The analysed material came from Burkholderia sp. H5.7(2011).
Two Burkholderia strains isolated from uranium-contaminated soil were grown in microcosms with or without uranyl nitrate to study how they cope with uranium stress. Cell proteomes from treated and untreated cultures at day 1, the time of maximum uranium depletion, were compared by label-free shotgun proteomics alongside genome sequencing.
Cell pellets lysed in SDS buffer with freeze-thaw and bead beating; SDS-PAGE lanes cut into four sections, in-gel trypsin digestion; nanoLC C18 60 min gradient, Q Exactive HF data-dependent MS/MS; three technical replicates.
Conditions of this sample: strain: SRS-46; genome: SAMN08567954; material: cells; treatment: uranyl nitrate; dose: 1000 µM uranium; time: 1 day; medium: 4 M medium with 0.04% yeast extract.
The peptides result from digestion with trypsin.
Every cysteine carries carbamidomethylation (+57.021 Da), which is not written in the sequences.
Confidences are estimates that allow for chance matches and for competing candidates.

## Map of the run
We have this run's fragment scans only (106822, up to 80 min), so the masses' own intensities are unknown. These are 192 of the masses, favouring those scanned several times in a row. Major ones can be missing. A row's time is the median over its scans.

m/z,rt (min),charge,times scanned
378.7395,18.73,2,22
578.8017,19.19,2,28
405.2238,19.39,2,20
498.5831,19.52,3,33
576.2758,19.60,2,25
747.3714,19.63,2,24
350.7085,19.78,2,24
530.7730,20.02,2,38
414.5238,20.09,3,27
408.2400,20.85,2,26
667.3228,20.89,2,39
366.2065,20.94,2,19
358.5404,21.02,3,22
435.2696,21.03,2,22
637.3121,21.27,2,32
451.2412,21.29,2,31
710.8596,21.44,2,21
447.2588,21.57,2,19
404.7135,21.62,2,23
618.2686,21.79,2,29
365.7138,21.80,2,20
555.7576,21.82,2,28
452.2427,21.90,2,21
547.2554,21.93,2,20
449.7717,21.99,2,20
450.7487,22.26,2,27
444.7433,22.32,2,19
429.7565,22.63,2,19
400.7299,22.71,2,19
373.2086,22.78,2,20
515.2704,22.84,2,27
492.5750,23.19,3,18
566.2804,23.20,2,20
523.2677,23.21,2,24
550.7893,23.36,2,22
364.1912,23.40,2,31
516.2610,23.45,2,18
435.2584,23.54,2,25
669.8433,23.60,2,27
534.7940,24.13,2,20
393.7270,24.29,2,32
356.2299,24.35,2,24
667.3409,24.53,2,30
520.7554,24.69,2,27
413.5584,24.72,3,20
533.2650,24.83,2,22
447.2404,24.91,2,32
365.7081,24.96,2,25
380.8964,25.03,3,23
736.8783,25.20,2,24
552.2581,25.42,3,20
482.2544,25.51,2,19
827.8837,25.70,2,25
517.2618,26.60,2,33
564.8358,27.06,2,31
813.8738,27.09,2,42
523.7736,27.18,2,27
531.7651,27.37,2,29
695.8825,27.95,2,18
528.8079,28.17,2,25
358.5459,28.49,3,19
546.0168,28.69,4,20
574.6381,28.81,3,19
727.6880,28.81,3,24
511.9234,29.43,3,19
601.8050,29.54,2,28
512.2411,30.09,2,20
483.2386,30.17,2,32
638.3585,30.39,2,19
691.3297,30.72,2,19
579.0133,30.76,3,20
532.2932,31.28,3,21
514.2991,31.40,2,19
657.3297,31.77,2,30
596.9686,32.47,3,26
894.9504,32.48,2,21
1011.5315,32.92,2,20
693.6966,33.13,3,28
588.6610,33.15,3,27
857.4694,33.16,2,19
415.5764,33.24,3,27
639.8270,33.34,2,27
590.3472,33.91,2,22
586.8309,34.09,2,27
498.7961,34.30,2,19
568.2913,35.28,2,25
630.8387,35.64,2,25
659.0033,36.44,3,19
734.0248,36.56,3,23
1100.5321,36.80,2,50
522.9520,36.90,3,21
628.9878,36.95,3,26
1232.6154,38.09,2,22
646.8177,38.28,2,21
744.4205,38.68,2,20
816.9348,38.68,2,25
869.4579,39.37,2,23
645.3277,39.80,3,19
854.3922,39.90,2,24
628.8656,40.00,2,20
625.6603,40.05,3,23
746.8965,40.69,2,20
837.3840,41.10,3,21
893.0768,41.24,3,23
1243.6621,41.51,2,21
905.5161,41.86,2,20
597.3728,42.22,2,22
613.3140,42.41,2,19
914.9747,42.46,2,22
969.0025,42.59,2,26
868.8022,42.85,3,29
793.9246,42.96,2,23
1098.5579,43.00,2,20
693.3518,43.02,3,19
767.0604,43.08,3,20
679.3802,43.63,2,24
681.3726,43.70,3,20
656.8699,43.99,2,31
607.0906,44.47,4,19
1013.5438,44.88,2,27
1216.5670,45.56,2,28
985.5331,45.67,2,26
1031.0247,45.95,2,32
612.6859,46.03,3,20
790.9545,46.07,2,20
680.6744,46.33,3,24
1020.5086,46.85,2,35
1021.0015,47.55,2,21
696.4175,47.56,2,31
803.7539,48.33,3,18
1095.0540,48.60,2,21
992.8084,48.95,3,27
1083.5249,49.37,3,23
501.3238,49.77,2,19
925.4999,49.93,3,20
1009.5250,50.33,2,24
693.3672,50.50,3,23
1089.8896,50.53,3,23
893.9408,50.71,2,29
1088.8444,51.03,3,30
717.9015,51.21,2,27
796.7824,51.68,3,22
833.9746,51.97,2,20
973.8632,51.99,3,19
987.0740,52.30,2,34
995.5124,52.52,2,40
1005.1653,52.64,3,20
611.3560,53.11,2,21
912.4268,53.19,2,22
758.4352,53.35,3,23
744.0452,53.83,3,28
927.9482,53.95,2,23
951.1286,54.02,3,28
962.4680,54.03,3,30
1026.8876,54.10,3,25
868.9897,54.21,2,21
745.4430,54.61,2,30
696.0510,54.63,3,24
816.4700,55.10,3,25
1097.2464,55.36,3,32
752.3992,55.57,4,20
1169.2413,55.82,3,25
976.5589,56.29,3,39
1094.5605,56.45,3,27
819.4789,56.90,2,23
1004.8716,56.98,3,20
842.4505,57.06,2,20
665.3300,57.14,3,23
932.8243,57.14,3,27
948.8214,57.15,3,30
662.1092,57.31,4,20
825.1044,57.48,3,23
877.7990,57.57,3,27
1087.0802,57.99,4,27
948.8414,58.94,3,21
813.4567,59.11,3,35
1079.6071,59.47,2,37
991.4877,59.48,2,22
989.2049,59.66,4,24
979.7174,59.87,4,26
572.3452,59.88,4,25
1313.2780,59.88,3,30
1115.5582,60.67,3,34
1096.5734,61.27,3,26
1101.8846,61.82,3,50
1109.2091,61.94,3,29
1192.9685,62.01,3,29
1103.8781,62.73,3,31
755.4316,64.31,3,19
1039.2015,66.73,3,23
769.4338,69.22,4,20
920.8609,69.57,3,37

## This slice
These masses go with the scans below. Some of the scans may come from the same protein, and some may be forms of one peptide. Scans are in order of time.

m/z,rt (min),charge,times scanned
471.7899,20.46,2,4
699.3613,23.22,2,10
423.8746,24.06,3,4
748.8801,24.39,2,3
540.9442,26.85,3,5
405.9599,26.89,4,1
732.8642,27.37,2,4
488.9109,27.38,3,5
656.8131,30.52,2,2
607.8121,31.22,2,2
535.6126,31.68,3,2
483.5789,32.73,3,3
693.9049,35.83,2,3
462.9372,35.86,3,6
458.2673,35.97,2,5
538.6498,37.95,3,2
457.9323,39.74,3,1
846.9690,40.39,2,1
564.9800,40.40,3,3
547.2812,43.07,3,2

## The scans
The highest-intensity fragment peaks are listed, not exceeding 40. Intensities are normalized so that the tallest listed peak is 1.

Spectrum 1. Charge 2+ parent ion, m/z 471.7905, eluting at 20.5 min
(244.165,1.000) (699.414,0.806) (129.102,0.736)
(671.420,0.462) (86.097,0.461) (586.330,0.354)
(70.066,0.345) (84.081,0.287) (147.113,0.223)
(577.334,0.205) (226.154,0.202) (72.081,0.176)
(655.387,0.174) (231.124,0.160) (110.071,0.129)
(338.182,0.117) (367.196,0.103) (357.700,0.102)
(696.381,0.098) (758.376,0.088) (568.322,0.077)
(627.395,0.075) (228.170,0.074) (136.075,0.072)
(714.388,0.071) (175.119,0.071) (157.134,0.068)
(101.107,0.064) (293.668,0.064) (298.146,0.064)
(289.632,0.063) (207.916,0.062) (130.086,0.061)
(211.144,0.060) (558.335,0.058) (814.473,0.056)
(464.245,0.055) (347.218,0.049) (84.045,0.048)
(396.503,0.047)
Peaks accounted for: 147.113 = y1 +K, 244.165 = y2 +P, 586.330 = b5, 293.668 = b5(2+), 699.414 = b6 +L, 129.102 = y1-18, 130.086 = y1-17, 226.154 = y2-18, 568.322 = b5-18, 558.335 = a5, 671.420 = a6, 211.144 = internal-LP, 70.066 = imm. P, 84.045 = imm. Q-17, 84.081 = imm. K-17, 86.097 = imm. L/I, 101.107 = imm. K
Leading candidate: IRSQTLPK
Estimated probability: 90%
Source protein: a variant or close relative of Small ribosomal subunit protein bS21 (rpsU, A0A103AN37, Burkholderia ubonensis)

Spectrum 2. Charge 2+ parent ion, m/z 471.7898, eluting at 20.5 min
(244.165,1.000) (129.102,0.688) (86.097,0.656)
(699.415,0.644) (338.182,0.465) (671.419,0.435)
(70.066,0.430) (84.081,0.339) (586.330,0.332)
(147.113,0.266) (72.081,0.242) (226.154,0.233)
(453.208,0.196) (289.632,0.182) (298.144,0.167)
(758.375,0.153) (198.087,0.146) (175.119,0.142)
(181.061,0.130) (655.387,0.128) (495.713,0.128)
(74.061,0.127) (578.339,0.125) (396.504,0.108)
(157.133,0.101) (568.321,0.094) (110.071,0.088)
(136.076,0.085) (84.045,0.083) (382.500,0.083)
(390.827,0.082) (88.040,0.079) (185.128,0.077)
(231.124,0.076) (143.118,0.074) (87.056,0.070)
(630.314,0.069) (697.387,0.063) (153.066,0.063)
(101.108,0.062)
The same precursor as scan 1 and at about the same time. Shared peaks include scan 1's b5, b6, y1 and y2.
Peaks accounted for: 147.113 = y1 +K, 244.165 = y2 +P, 586.330 = b5, 699.415 = b6 +L, 129.102 = y1-18, 226.154 = y2-18, 655.387 = y6-18, 568.321 = b5-18, 671.419 = a6, 70.066 = imm. P, 74.061 = imm. T, 84.045 = imm. Q-17, 84.081 = imm. K-17, 86.097 = imm. L/I, 101.108 = imm. K
Leading candidate: IRSQTLPK
Estimated probability: 90%
Source protein: a variant or close relative of Small ribosomal subunit protein bS21 (rpsU, A0A103AN37, Burkholderia ubonensis)

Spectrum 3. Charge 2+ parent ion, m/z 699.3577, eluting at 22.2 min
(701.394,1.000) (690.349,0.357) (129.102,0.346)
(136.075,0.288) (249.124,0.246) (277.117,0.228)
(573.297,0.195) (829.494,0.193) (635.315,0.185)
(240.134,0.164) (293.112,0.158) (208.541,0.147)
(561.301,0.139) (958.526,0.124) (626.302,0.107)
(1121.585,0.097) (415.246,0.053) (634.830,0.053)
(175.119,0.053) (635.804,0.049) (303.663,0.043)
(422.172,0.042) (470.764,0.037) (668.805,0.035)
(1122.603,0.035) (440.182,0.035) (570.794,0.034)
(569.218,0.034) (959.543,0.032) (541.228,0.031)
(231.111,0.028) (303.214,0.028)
Peaks accounted for: 303.214 = y2 +RK, 701.394 = y6, 829.494 = y7 +K, 415.246 = y7(2+), 958.526 = y8 +E, 1121.585 = y9 +Y, 561.301 = y9(2+), 634.830 = y10(2+) +F, 277.117 = b2 +EF, 440.182 = b3 +Y, 569.218 = b4 +E, 626.302 = b10(2+), 129.102 = y1-18, 470.764 = y8-18(2+), 422.172 = b3-18, 249.124 = a2, 541.228 = a4, 690.349 = parent-18(2+), 293.112 = internal-YE, 136.075 = imm. Y
Leading candidate: EFYEKPTAERK
Estimated probability: 99%
Source protein: Small ribosomal subunit protein bS21 (rpsU, A0A103AN37, Burkholderia ubonensis)

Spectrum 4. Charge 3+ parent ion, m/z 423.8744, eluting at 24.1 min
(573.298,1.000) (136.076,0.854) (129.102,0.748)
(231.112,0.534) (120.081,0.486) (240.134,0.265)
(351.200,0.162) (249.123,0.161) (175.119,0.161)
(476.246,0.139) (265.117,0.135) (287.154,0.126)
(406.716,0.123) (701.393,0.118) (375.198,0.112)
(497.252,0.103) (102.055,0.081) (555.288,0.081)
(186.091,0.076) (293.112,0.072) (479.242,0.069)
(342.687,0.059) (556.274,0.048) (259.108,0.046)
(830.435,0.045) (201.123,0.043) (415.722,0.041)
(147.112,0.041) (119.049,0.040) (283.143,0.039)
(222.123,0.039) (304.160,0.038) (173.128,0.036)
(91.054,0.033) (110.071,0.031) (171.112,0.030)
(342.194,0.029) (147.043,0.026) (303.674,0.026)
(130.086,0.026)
Relative to scan 3, this peptide measures about 128.10 Da lighter. Moved by the same mass, divided by the ion's charge: that scan's y2 to 175.119 (y1 here), y6 to 573.298 (y5 here), y7 to 701.393 (y6 here), y7(2+) to 351.200 (y6(2+) here), y8 to 830.435 (y7 here).
Peaks accounted for: 175.119 = y1 +R, 304.160 = y2 +E, 375.198 = y3 +A, 476.246 = y4 +T, 573.298 = y5 +P, 287.154 = y5(2+), 701.393 = y6 +K, 351.200 = y6(2+), 830.435 = y7 +E, 415.722 = y7(2+), 497.252 = y8(2+) +Y, 555.288 = y5-18, 556.274 = y5-17, 342.194 = y6-18(2+), 342.687 = y6-17(2+), 406.716 = y7-18(2+), 259.108 = b2-18, 102.055 = a1, 249.123 = a2, 265.117 = internal-YE-28, 293.112 = internal-YE, 120.081 = imm. F, 136.076 = imm. Y
Leading candidate: EFYEKPTAER
Estimated probability: 99%
Source protein: Small ribosomal subunit protein bS21 (rpsU, A0A103AN37, Burkholderia ubonensis)

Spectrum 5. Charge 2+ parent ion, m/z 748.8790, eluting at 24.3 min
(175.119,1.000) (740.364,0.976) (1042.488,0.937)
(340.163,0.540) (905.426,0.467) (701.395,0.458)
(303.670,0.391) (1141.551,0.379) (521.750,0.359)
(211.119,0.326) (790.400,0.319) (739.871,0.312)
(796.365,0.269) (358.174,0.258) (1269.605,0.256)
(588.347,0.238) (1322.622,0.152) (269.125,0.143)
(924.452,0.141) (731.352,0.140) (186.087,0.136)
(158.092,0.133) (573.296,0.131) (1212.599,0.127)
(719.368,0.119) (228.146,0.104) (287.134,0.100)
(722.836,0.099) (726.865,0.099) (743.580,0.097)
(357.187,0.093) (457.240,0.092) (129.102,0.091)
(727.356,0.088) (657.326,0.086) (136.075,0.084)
Relative to scan 4, this peptide measures about 227.14 Da heavier. The peaks in common include that scan's y1, y5 and y6.
Peaks accounted for: 175.119 = y1 +R, 573.296 = y5, 701.395 = y6 +K, 1269.605 = y10, 228.146 = b2 +AR, 357.187 = b3 +E, 796.365 = b6 +FYE, 924.452 = b7 +K, 1322.622 = b11, 158.092 = y1-17, 287.134 = y2-17, 358.174 = y3-17, 211.119 = b2-17, 340.163 = b3-17, 739.871 = parent-18(2+), 740.364 = parent-17(2+), 136.075 = imm. Y
Leading candidate: AREFYEKPTAER
Estimated probability: 90%
Source protein: Small ribosomal subunit protein bS21 (rpsU, A0A103AN37, Burkholderia ubonensis)

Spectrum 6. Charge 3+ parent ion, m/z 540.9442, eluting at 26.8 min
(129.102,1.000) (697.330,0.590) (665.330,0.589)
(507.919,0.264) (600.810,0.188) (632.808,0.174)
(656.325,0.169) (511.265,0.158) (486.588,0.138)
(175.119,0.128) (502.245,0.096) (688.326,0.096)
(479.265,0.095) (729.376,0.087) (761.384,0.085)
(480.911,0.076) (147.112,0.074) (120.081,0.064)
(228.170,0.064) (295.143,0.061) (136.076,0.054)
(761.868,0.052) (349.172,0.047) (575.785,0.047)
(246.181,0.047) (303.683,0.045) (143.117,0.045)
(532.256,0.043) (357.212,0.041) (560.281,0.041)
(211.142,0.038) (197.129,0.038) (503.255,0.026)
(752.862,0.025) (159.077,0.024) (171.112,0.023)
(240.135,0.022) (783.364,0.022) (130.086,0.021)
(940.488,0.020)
Peaks accounted for: 175.119 = y1 +R, 511.265 = y8(2+), 575.785 = y9(2+) +E, 632.808 = y10(2+) +N, 697.330 = y11(2+) +E, 761.384 = y12(2+) +K, 507.919 = y12(3+), 228.170 = b2 +VK, 357.212 = b3 +E, 479.265 = y8-64(2+), 600.810 = y10-64(2+), 665.330 = y11-64(2+), 688.326 = y11-18(2+), 729.376 = y12-64(2+), 752.862 = y12-17(2+), 211.142 = b2-17, 120.081 = imm. F
Leading candidate: VKENEPFEVAM[Oxidation]RR
Estimated probability: 99%
Source protein: Small ribosomal subunit protein bS21 (rpsU, A0A103AN37, Burkholderia ubonensis)

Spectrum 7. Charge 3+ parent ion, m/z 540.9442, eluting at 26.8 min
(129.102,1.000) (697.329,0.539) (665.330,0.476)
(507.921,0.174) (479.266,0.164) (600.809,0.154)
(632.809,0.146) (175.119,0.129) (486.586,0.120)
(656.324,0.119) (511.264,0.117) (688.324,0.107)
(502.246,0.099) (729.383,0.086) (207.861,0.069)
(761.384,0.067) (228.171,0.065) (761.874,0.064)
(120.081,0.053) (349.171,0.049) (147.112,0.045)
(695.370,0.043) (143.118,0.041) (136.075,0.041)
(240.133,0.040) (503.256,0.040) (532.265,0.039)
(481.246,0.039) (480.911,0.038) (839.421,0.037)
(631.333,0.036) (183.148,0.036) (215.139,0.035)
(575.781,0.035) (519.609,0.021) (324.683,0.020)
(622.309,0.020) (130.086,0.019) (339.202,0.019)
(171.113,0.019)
The same precursor as scan 6 and at about the same time. Shared peaks include that scan's b2, y1, y8(2+), y9(2+), y10(2+), y11(2+), y12(2+) and y12(3+).
Peaks accounted for: 175.119 = y1 +R, 324.683 = y5(2+), 511.264 = y8(2+) +PFE, 575.781 = y9(2+) +E, 632.809 = y10(2+) +N, 697.329 = y11(2+) +E, 761.384 = y12(2+) +K, 507.921 = y12(3+), 228.171 = b2 +VK, 532.265 = y4-17, 631.333 = y5-17, 479.266 = y8-64(2+), 600.809 = y10-64(2+), 665.330 = y11-64(2+), 688.324 = y11-18(2+), 339.202 = b3-18, 519.609 = parent-64(3+), 120.081 = imm. F
Leading candidate: VKENEPFEVAM[Oxidation]RR
Estimated probability: 99%
Source protein: Small ribosomal subunit protein bS21 (rpsU, A0A103AN37, Burkholderia ubonensis)

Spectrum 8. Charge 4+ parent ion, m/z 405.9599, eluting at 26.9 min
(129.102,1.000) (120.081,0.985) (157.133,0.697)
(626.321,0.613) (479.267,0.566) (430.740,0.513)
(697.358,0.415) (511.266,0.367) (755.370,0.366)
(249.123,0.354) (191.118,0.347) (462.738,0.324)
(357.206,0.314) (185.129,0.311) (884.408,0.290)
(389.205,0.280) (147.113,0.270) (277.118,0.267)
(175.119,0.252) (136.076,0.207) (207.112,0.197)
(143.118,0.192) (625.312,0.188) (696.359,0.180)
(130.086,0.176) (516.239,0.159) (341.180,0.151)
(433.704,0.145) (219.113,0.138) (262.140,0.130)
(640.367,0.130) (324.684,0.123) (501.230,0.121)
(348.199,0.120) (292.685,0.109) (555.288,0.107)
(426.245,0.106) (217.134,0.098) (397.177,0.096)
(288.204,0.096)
Same neutral mass as scan 7, in a different charge state and at about the same time. Shared peaks include that scan's y1, y5(2+) and y8(2+).
Peaks accounted for: 175.119 = y1 +R, 324.684 = y5(2+), 389.205 = y6(2+) +E, 462.738 = y7(2+) +F, 511.266 = y8(2+) +P, 341.180 = y8(3+), 697.358 = b6, 292.685 = y5-64(2+), 357.206 = y6-64(2+), 430.740 = y7-64(2+), 479.267 = y8-64(2+), 501.230 = internal-KENE, 120.081 = imm. F
Leading candidate: VKENEPFEVAM[Oxidation]RR
Estimated probability: 90%
Source protein: Small ribosomal subunit protein bS21 (rpsU, A0A103AN37, Burkholderia ubonensis)

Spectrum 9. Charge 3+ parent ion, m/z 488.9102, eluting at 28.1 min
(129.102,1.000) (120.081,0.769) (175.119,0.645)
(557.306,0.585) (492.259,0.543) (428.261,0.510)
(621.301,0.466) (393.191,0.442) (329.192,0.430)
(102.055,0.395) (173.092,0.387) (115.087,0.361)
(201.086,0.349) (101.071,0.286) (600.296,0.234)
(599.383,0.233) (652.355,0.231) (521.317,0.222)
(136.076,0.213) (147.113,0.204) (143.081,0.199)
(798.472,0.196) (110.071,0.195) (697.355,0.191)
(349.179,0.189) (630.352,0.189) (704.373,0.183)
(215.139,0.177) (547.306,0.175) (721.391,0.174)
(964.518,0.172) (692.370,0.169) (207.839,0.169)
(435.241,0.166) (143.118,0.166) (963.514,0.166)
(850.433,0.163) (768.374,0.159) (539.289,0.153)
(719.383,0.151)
Peaks accounted for: 175.119 = y1 +R, 393.191 = y3 +AM[Oxidation], 492.259 = y4 +V, 621.301 = y5 +E, 768.374 = y6 +F, 600.296 = b5, 697.355 = b6 +P, 349.179 = b6(2+), 329.192 = y3-64, 428.261 = y4-64, 557.306 = y5-64, 704.373 = y6-64, 102.055 = imm. E, 120.081 = imm. F
Leading candidate: VKENEPFEVAM[Oxidation]R
Estimated probability: 99%
Source protein: Small ribosomal subunit protein bS21 (rpsU, A0A103AN37, Burkholderia ubonensis)

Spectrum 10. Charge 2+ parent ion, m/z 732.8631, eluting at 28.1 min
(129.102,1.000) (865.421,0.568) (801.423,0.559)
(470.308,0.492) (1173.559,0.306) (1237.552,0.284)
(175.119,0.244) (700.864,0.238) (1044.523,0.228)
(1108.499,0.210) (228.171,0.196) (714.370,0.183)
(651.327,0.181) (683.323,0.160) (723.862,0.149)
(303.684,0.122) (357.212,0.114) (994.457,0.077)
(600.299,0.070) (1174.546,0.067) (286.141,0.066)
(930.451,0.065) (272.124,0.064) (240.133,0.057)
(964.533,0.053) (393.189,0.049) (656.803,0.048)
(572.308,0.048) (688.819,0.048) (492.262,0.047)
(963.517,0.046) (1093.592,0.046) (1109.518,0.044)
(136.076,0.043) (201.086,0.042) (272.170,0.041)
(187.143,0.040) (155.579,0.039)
Same neutral mass as scan 9, in a different charge state and at about the same time. Shared peaks include scan 9's b5, y1, y3 and y4.
Peaks accounted for: 175.119 = y1 +R, 393.189 = y3 +AM[Oxidation], 492.262 = y4 +V, 865.421 = y7 +PFE, 994.457 = y8 +E, 1108.499 = y9 +N, 1237.552 = y10 +E, 683.323 = y11(2+) +K, 228.171 = b2 +VK, 357.212 = b3 +E, 600.299 = b5 +NE, 801.423 = y7-64, 651.327 = y11-64(2+), 700.864 = parent-64(2+), 723.862 = parent-18(2+)
Leading candidate: VKENEPFEVAM[Oxidation]R
Estimated probability: 99%
Source protein: Small ribosomal subunit protein bS21 (rpsU, A0A103AN37, Burkholderia ubonensis)

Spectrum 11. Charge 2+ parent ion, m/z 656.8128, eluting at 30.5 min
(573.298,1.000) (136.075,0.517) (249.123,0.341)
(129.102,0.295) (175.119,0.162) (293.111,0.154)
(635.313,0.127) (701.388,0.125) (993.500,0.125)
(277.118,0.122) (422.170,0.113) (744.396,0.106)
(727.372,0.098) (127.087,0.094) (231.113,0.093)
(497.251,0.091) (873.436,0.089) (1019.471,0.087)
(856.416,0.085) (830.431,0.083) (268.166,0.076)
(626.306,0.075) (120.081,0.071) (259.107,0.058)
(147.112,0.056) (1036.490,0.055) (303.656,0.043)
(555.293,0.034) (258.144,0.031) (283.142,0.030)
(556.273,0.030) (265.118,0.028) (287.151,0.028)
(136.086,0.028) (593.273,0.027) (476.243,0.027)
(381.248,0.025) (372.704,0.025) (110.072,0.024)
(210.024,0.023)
Compared with scan 4, this peptide measures about 43.01 Da heavier. The peaks in common include that scan's y1, y4, y5 and y5(2+). Moved by the same mass, divided by the ion's charge: that scan's y6 to 744.396, y6(2+) to 372.704, y7 to 873.436.
Peaks accounted for: 175.119 = y1 +R, 476.243 = y4 +TAE, 573.298 = y5 +P, 287.151 = y5(2+), 744.396 = y6 +K[Carbamyl], 372.704 = y6(2+), 873.436 = y7 +E, 1036.490 = y8 +Y, 277.118 = b2 +EF, 555.293 = y5-18, 556.273 = y5-17, 727.372 = y6-17, 856.416 = y7-17, 1019.471 = y8-17, 259.107 = b2-18, 422.170 = b3-18, 249.123 = a2, 265.118 = internal-YE-28, 293.111 = internal-YE, 120.081 = imm. F, 136.075 = imm. Y
Leading candidate: EFYEK[Carbamyl]PTAER
Estimated probability: 90%
Source protein: Small ribosomal subunit protein bS21 (rpsU, A0A103AN37, Burkholderia ubonensis)

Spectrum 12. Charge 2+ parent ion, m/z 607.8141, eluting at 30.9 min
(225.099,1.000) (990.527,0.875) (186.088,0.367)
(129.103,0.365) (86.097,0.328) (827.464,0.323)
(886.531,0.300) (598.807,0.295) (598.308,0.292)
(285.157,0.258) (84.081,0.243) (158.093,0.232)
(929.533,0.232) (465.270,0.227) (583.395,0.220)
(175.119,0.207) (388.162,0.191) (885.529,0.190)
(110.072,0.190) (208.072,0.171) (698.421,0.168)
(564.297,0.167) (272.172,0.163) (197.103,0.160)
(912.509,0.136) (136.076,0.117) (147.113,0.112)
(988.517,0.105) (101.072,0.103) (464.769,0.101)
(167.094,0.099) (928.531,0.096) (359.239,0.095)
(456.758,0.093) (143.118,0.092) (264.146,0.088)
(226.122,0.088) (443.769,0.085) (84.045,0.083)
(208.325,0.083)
Peaks accounted for: 175.119 = y1 +R, 272.172 = y2 +P, 583.395 = y5 +VLV, 698.421 = y6 +D, 827.464 = y7 +E, 990.527 = y8 +Y, 564.297 = y9(2+) +H, 225.099 = b2 +SH, 388.162 = b3 +Y, 158.093 = y1-17, 197.103 = a2, 598.807 = parent-18(2+), 84.045 = imm. E-18, 86.097 = imm. L/I, 110.072 = imm. H, 136.076 = imm. Y
Leading candidate: SHYEDVLVPR
Estimated probability: 99%
Source protein: Polyphosphate kinase (BW685_15820, A0A1R1JB17, Burkholderia ubonensis)

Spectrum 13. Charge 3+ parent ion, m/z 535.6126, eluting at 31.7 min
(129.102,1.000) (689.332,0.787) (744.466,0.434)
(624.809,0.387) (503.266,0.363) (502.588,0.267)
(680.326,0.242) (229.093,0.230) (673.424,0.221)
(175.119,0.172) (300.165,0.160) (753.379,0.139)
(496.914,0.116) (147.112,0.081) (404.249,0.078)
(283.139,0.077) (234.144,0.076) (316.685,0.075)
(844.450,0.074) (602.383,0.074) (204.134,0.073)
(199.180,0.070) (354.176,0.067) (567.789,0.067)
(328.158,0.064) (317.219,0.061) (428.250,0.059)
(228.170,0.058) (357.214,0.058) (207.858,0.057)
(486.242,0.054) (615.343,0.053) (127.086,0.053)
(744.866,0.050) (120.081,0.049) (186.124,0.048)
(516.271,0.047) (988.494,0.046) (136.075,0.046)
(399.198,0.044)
Against scan 8, this peptide measures about 15.99 Da lighter. Recurring here: scan 8's y1. Moved by the same mass, divided by the ion's charge: that scan's y5(2+) to 316.685, y8(2+) to 503.266.
Peaks accounted for: 175.119 = y1 +R, 316.685 = y5(2+), 503.266 = y8(2+) +PFE, 567.789 = y9(2+) +E, 624.809 = y10(2+) +N, 689.332 = y11(2+) +E, 753.379 = y12(2+) +K, 502.588 = y12(3+), 228.170 = b2 +VK, 357.214 = b3 +E, 516.271 = y4-17, 615.343 = y5-17, 988.494 = y8-17, 744.866 = y12-17(2+), 680.326 = b6-17, 120.081 = imm. F
Leading candidate: VKENEPFEVAMRR
Estimated probability: 99%
Source protein: Small ribosomal subunit protein bS21 (rpsU, A0A103AN37, Burkholderia ubonensis)
Probable co-eluting peptide: GGNVAAATLIGK, charge 2, m/z 536.31; its peaks: 147.112 = y1, 204.134 = y2, 229.093 = b3, 317.219 = y3, 328.158 = b4, 399.198 = b5, 602.383 = y6, 673.424 = y7

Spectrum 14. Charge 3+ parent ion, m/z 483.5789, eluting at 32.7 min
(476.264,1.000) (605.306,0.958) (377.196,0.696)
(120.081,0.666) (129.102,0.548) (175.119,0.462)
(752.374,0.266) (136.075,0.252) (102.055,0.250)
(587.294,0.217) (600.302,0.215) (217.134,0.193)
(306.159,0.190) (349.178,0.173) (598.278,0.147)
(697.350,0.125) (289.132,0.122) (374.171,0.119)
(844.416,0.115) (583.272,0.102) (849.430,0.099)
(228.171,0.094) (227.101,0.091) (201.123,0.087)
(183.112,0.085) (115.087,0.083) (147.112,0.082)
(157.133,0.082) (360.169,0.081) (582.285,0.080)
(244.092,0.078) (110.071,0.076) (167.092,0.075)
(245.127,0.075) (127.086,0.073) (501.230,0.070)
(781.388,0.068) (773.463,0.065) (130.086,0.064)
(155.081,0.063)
Against scan 9, this peptide measures about 15.99 Da lighter. Recurring here: scan 9's b5, b6, b6(2+) and y1. Shifted by that mass: scan 9's y3 to 377.196, y4 to 476.264, y5 to 605.306, y6 to 752.374.
Peaks accounted for: 175.119 = y1 +R, 306.159 = y2 +M, 377.196 = y3 +A, 476.264 = y4 +V, 605.306 = y5 +E, 752.374 = y6 +F, 849.430 = y7 +P, 228.171 = b2 +VK, 600.302 = b5 +ENE, 697.350 = b6 +P, 349.178 = b6(2+), 844.416 = b7 +F, 289.132 = y2-17, 360.169 = y3-17, 587.294 = y5-18, 582.285 = b5-18, 583.272 = b5-17, 217.134 = internal-PF-28, 227.101 = internal-EP, 244.092 = internal-EN, 245.127 = internal-PF, 374.171 = internal-EPF, 501.230 = internal-KENE, 102.055 = imm. E, 120.081 = imm. F
Leading candidate: VKENEPFEVAMR
Estimated probability: 95%
Source protein: Small ribosomal subunit protein bS21 (rpsU, A0A103AN37, Burkholderia ubonensis)

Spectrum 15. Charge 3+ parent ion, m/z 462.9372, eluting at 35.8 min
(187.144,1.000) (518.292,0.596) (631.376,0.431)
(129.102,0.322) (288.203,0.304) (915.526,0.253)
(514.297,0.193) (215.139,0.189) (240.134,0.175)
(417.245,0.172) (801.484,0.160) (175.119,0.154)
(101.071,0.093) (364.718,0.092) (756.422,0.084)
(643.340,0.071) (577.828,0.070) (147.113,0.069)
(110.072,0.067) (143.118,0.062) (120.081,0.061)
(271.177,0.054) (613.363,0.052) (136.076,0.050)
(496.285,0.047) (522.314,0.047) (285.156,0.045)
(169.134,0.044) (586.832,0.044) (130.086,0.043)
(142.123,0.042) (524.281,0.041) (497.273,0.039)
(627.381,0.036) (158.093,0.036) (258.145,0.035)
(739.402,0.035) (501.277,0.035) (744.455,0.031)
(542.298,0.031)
Peaks accounted for: 175.119 = y1 +R, 288.203 = y2 +L, 417.245 = y3 +E, 518.292 = y4 +T, 631.376 = y5 +L, 744.455 = y6 +L, 801.484 = y7 +G, 915.526 = y8 +N, 522.314 = y9(2+) +K, 586.832 = y10(2+) +E, 215.139 = b2 +TI, 643.340 = b6, 756.422 = b7 +L, 158.093 = y1-17, 271.177 = y2-17, 613.363 = y5-18, 577.828 = y10-18(2+), 739.402 = b7-17, 187.144 = a2, 240.134 = internal-EK-18, 258.145 = internal-EK, 285.156 = internal-NGL
Leading candidate: TIEKNGLLTELR
Estimated probability: 99%
Source protein: Small ribosomal subunit protein bS21 (rpsU, A0A103AN37, Burkholderia ubonensis)

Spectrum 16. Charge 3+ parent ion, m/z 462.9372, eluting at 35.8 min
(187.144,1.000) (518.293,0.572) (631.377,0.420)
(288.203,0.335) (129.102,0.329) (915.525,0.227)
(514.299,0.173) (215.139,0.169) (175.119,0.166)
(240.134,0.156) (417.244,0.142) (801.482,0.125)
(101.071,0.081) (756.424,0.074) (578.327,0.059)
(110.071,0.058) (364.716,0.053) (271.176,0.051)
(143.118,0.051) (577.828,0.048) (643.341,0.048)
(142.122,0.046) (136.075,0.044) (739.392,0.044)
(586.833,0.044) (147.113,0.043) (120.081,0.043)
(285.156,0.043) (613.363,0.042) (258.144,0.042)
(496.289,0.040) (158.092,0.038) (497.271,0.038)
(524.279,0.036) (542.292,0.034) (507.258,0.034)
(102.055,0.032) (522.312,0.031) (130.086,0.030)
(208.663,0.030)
Same precursor as scan 15 and at about the same time. Recurring here: scan 15's y2, y3, y4, y5, y7, y8, y9(2+) and y10(2+).
Peaks accounted for: 175.119 = y1 +R, 288.203 = y2 +L, 417.244 = y3 +E, 518.293 = y4 +T, 631.377 = y5 +L, 801.482 = y7 +GL, 915.525 = y8 +N, 522.312 = y9(2+) +K, 586.833 = y10(2+) +E, 215.139 = b2 +TI, 643.341 = b6, 756.424 = b7 +L, 158.092 = y1-17, 271.176 = y2-17, 613.363 = y5-18, 577.828 = y10-18(2+), 739.392 = b7-17, 187.144 = a2, 240.134 = internal-EK-18, 258.144 = internal-EK, 285.156 = internal-NGL, 102.055 = imm. E, 578.327 = y10-18(2+)+i
Leading candidate: TIEKNGLLTELR
Estimated probability: 99%
Source protein: Small ribosomal subunit protein bS21 (rpsU, A0A103AN37, Burkholderia ubonensis)

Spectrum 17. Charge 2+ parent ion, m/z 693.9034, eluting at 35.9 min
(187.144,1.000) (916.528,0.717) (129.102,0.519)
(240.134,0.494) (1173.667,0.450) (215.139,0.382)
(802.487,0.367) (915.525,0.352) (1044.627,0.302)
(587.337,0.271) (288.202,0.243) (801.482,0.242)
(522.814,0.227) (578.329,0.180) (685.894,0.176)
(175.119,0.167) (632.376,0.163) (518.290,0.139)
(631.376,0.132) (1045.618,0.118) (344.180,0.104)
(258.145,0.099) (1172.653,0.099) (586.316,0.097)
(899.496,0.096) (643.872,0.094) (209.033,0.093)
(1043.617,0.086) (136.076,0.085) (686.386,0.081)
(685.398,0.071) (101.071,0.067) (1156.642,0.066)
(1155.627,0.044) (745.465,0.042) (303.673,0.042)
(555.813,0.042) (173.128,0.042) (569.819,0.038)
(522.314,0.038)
Same neutral mass as scan 15, at another charge and at about the same time. Shared peaks include scan 15's b2, y1, y2, y4, y5, y7, y8 and y9(2+).
Peaks accounted for: 175.119 = y1 +R, 288.202 = y2 +L, 518.290 = y4 +TE, 631.376 = y5 +L, 801.482 = y7 +GL, 915.525 = y8 +N, 1043.617 = y9 +K, 522.314 = y9(2+), 1172.653 = y10 +E, 215.139 = b2 +TI, 344.180 = b3 +E, 586.316 = b5 +KN, 1155.627 = y10-17, 187.144 = a2, 240.134 = internal-EK-18, 258.145 = internal-EK
Leading candidate: TIEKNGLLTELR
Estimated probability: 99%
Source protein: Small ribosomal subunit protein bS21 (rpsU, A0A103AN37, Burkholderia ubonensis)

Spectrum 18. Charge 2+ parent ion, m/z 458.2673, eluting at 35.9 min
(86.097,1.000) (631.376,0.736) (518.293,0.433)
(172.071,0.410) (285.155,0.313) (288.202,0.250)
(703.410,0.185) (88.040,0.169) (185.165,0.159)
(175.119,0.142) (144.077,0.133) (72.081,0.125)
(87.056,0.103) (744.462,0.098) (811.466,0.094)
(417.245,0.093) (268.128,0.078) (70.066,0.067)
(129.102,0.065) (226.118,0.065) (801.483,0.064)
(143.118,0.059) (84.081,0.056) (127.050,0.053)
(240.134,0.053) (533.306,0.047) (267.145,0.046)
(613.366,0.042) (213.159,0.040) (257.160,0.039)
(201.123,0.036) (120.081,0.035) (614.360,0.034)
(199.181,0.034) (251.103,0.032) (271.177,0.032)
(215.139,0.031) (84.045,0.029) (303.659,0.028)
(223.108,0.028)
Relative to scan 15, the neutral mass is about 471.27 Da lighter. Recurring here: that scan's y1, y2, y3, y4, y5, y6 and y7. Moved by the same mass: scan 15's b6 to 172.071 (b2 here), b7 to 285.155 (b3 here).
Peaks accounted for: 175.119 = y1 +R, 288.202 = y2 +L, 417.245 = y3 +E, 518.293 = y4 +T, 631.376 = y5 +L, 744.462 = y6 +L, 801.483 = y7 +G, 172.071 = b2 +NG, 285.155 = b3 +L, 271.177 = y2-17, 613.366 = y5-18, 267.145 = b3-18, 268.128 = b3-17, 87.056 = a1, 144.077 = a2, 257.160 = a3, 215.139 = internal-LT, 84.045 = imm. E-18, 86.097 = imm. L/I
Leading candidate: NGLLTELR
Estimated probability: 99%
Source protein: Small ribosomal subunit protein bS21 (rpsU, A0A103AN37, Burkholderia ubonensis)

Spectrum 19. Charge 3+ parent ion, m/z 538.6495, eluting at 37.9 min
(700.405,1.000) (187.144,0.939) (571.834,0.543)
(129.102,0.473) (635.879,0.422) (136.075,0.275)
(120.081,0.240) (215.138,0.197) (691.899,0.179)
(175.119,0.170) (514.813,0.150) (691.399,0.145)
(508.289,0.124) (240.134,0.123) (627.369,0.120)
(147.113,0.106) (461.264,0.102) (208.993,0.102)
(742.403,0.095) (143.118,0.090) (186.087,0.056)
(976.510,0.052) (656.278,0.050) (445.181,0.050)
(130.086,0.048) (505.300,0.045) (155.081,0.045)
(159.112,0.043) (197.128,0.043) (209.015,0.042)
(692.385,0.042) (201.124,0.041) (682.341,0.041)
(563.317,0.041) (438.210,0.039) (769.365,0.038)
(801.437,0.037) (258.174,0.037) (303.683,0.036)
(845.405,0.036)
Compared with scan 17, this peptide measures about 227.13 Da heavier. Recurring here: that scan's b2 and y1. Shifted by that mass, divided by the ion's charge: scan 17's y9(2+) to 635.879 (y11(2+) here).
Peaks accounted for: 175.119 = y1 +R, 258.174 = y4(2+) +LRA, 514.813 = y9(2+), 571.834 = y10(2+) +N, 635.879 = y11(2+) +K, 700.405 = y12(2+) +E, 215.138 = b2 +TI, 563.317 = y10-17(2+), 691.399 = y12-18(2+), 197.128 = b2-18, 187.144 = a2, 691.899 = y12-18(2+)+i
Leading candidate: TIEKNGLLTELRAR
Estimated probability: 90%
Source protein: Small ribosomal subunit protein bS21 (rpsU, A0A103AN37, Burkholderia ubonensis)

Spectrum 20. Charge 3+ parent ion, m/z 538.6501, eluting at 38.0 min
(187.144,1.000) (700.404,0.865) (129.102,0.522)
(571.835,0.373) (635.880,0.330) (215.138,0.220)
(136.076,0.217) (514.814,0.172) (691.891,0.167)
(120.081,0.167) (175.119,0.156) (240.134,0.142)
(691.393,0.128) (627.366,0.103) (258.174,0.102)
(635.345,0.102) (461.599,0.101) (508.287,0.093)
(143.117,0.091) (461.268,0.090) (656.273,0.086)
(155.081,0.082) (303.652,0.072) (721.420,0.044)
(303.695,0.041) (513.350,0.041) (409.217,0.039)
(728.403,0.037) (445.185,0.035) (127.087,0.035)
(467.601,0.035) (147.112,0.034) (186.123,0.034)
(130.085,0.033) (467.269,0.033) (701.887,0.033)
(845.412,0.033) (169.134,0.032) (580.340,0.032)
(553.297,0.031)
Same precursor as scan 19 and at about the same time. Recurring here: that scan's b2, y1, y4(2+), y9(2+), y10(2+), y11(2+) and y12(2+).
Peaks accounted for: 175.119 = y1 +R, 258.174 = y4(2+) +LRA, 514.814 = y9(2+), 571.835 = y10(2+) +N, 635.880 = y11(2+) +K, 700.404 = y12(2+) +E, 467.269 = y12(3+), 215.138 = b2 +TI, 728.403 = y6-17, 691.393 = y12-18(2+), 691.891 = y12-17(2+), 187.144 = a2, 467.601 = y12(3+)+i
Leading candidate: TIEKNGLLTELRAR
Estimated probability: 90%
Source protein: Small ribosomal subunit protein bS21 (rpsU, A0A103AN37, Burkholderia ubonensis)

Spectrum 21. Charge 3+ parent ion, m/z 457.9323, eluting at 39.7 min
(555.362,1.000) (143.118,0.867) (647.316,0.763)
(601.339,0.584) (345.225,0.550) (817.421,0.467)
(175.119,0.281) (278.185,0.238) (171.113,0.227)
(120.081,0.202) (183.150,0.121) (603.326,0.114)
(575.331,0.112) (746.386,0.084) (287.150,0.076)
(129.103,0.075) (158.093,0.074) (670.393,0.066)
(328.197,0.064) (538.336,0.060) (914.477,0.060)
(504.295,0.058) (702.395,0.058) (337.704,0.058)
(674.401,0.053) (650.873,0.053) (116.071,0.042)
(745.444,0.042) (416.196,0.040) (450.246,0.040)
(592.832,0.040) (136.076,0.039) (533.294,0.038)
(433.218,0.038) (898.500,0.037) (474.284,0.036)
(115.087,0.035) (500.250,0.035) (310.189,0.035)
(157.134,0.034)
Peaks accounted for: 175.119 = y1 +R, 345.225 = y3 +GL, 555.362 = y5 +PL, 278.185 = y5(2+), 670.393 = y6 +D, 898.500 = y8 +EV, 601.339 = y10(2+) +FR, 650.873 = y11(2+) +V, 171.113 = b2 +AV, 474.284 = b4 +FR, 603.326 = b5 +E, 702.395 = b6 +V, 817.421 = b7 +D, 914.477 = b8 +P, 158.093 = y1-17, 328.197 = y3-17, 538.336 = y5-17, 592.832 = y10-17(2+), 143.118 = a2, 575.331 = a5, 674.401 = a6, 433.218 = internal-FRE, 500.250 = internal-REVD, 120.081 = imm. F
Leading candidate: AVFREVDPLGLR
Estimated probability: 99%
Source protein: Polyphosphate kinase (BW685_15820, A0A1R1JB17, Burkholderia ubonensis)

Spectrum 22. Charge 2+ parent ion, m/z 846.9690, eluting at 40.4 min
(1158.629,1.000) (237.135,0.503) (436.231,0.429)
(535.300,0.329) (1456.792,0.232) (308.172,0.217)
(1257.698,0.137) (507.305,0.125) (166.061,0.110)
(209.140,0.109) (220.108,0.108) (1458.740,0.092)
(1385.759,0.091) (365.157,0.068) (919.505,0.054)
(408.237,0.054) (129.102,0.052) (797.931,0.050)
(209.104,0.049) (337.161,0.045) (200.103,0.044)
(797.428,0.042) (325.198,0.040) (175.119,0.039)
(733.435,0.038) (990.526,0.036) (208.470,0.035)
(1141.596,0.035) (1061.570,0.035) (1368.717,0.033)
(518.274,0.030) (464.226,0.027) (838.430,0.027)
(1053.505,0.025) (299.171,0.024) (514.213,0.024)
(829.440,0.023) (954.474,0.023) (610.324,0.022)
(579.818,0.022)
Peaks accounted for: 175.119 = y1 +R, 733.435 = y6, 919.505 = y8 +GE, 1061.570 = y10 +AA, 1158.629 = y11 +P, 579.818 = y11(2+), 1385.759 = y13 +QV, 1456.792 = y14 +A, 797.428 = y15(2+) +H, 237.135 = b2 +VH, 308.172 = b3 +A, 436.231 = b4 +Q, 535.300 = b5 +V, 1257.698 = b13, 1141.596 = y11-17, 1368.717 = y13-17, 518.274 = b5-17, 209.140 = a2, 408.237 = a4, 507.305 = a5, 200.103 = internal-AQ, 209.104 = internal-HA, 299.171 = internal-AQV, 337.161 = internal-HAQ, 797.931 = y15(2+)+i
Leading candidate: VHAQVPAAGELAIFNR
Estimated probability: 99%
Source protein: Polyphosphate kinase (BW685_15820, A0A1R1JB17, Burkholderia ubonensis)

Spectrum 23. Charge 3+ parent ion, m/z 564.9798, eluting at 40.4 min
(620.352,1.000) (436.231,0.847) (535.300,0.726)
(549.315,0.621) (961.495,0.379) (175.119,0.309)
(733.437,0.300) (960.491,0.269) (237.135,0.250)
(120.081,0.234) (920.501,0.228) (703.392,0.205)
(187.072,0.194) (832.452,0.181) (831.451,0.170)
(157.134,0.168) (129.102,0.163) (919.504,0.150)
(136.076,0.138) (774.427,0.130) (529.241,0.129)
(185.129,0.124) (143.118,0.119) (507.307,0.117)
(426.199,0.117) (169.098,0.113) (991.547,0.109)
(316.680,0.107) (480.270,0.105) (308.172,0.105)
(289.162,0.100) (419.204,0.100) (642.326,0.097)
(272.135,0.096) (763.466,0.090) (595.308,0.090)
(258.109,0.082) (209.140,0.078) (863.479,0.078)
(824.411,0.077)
The same neutral mass as scan 22, at another charge and at about the same time. Shared peaks include scan 22's b2, b3, b4, b5, y1, y6 and y8.
Peaks accounted for: 175.119 = y1 +R, 289.162 = y2 +N, 549.315 = y4 +IF, 620.352 = y5 +A, 733.437 = y6 +L, 919.504 = y8 +GE, 237.135 = b2 +VH, 308.172 = b3 +A, 436.231 = b4 +Q, 535.300 = b5 +V, 316.680 = b6(2+) +P, 703.392 = b7 +A, 774.427 = b8 +A, 831.451 = b9 +G, 960.491 = b10 +E, 272.135 = y2-17, 419.204 = b4-17, 209.140 = a2, 507.307 = a5, 157.134 = internal-LA-28, 169.098 = internal-PA, 185.129 = internal-LA, 187.072 = internal-GE, 258.109 = internal-AGE, 426.199 = internal-PAAGE, 120.081 = imm. F, 832.452 = b9+i
Leading candidate: VHAQVPAAGELAIFNR
Estimated probability: 99%
Source protein: Polyphosphate kinase (BW685_15820, A0A1R1JB17, Burkholderia ubonensis)

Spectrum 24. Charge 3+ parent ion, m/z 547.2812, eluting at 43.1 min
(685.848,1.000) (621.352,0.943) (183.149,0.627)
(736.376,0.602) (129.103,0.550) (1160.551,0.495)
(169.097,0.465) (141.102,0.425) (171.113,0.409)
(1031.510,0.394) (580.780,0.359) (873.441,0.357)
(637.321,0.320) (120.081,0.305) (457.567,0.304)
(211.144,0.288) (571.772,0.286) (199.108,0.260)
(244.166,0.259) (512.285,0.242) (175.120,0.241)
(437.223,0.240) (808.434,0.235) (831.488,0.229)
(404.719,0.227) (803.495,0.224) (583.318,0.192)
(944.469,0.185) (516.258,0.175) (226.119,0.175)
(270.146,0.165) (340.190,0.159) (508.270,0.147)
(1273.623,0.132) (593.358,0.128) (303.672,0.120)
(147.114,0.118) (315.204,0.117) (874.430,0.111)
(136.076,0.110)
Peaks accounted for: nothing assigned
Leading candidate: no reliable match

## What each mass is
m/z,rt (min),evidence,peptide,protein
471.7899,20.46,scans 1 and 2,IRSQTLPK,a variant or close relative of rpsU
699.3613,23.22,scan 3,EFYEKPTAERK,rpsU
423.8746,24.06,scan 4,EFYEKPTAER,rpsU
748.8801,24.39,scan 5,AREFYEKPTAER,rpsU
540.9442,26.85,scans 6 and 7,VKENEPFEVAM[Oxidation]RR,rpsU
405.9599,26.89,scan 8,VKENEPFEVAM[Oxidation]RR,rpsU
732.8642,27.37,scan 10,VKENEPFEVAM[Oxidation]R,rpsU
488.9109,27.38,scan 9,VKENEPFEVAM[Oxidation]R,rpsU
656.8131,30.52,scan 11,EFYEK[Carbamyl]PTAER,rpsU
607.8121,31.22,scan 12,SHYEDVLVPR,Polyphosphate kinase (A0A1R1JB17)
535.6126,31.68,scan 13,VKENEPFEVAMRR,rpsU
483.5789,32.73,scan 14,VKENEPFEVAMR,rpsU
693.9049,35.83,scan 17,TIEKNGLLTELR,rpsU
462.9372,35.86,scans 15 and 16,TIEKNGLLTELR,rpsU
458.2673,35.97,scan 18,NGLLTELR,rpsU
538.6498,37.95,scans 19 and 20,TIEKNGLLTELRAR,rpsU
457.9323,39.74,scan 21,AVFREVDPLGLR,Polyphosphate kinase (A0A1R1JB17)
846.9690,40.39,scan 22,VHAQVPAAGELAIFNR,Polyphosphate kinase (A0A1R1JB17)
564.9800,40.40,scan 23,VHAQVPAAGELAIFNR,Polyphosphate kinase (A0A1R1JB17)
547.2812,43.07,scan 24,unknown,-

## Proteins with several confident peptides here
- Scans 1, 2, 3, 4, 5, 6, 7, 8, 9, 10, 11, 13, 14, 15, 16, 17, 18, 19 and 20: 9 peptides of Small ribosomal subunit protein bS21 (rpsU, A0A103AN37, Burkholderia ubonensis) or of its close relatives.
- Scans 12, 21, 22 and 23: 3 peptides of Polyphosphate kinase (BW685_15820, A0A1R1JB17, Burkholderia ubonensis). These scans cover residues 88-99 and 119-144 of its 279 residues.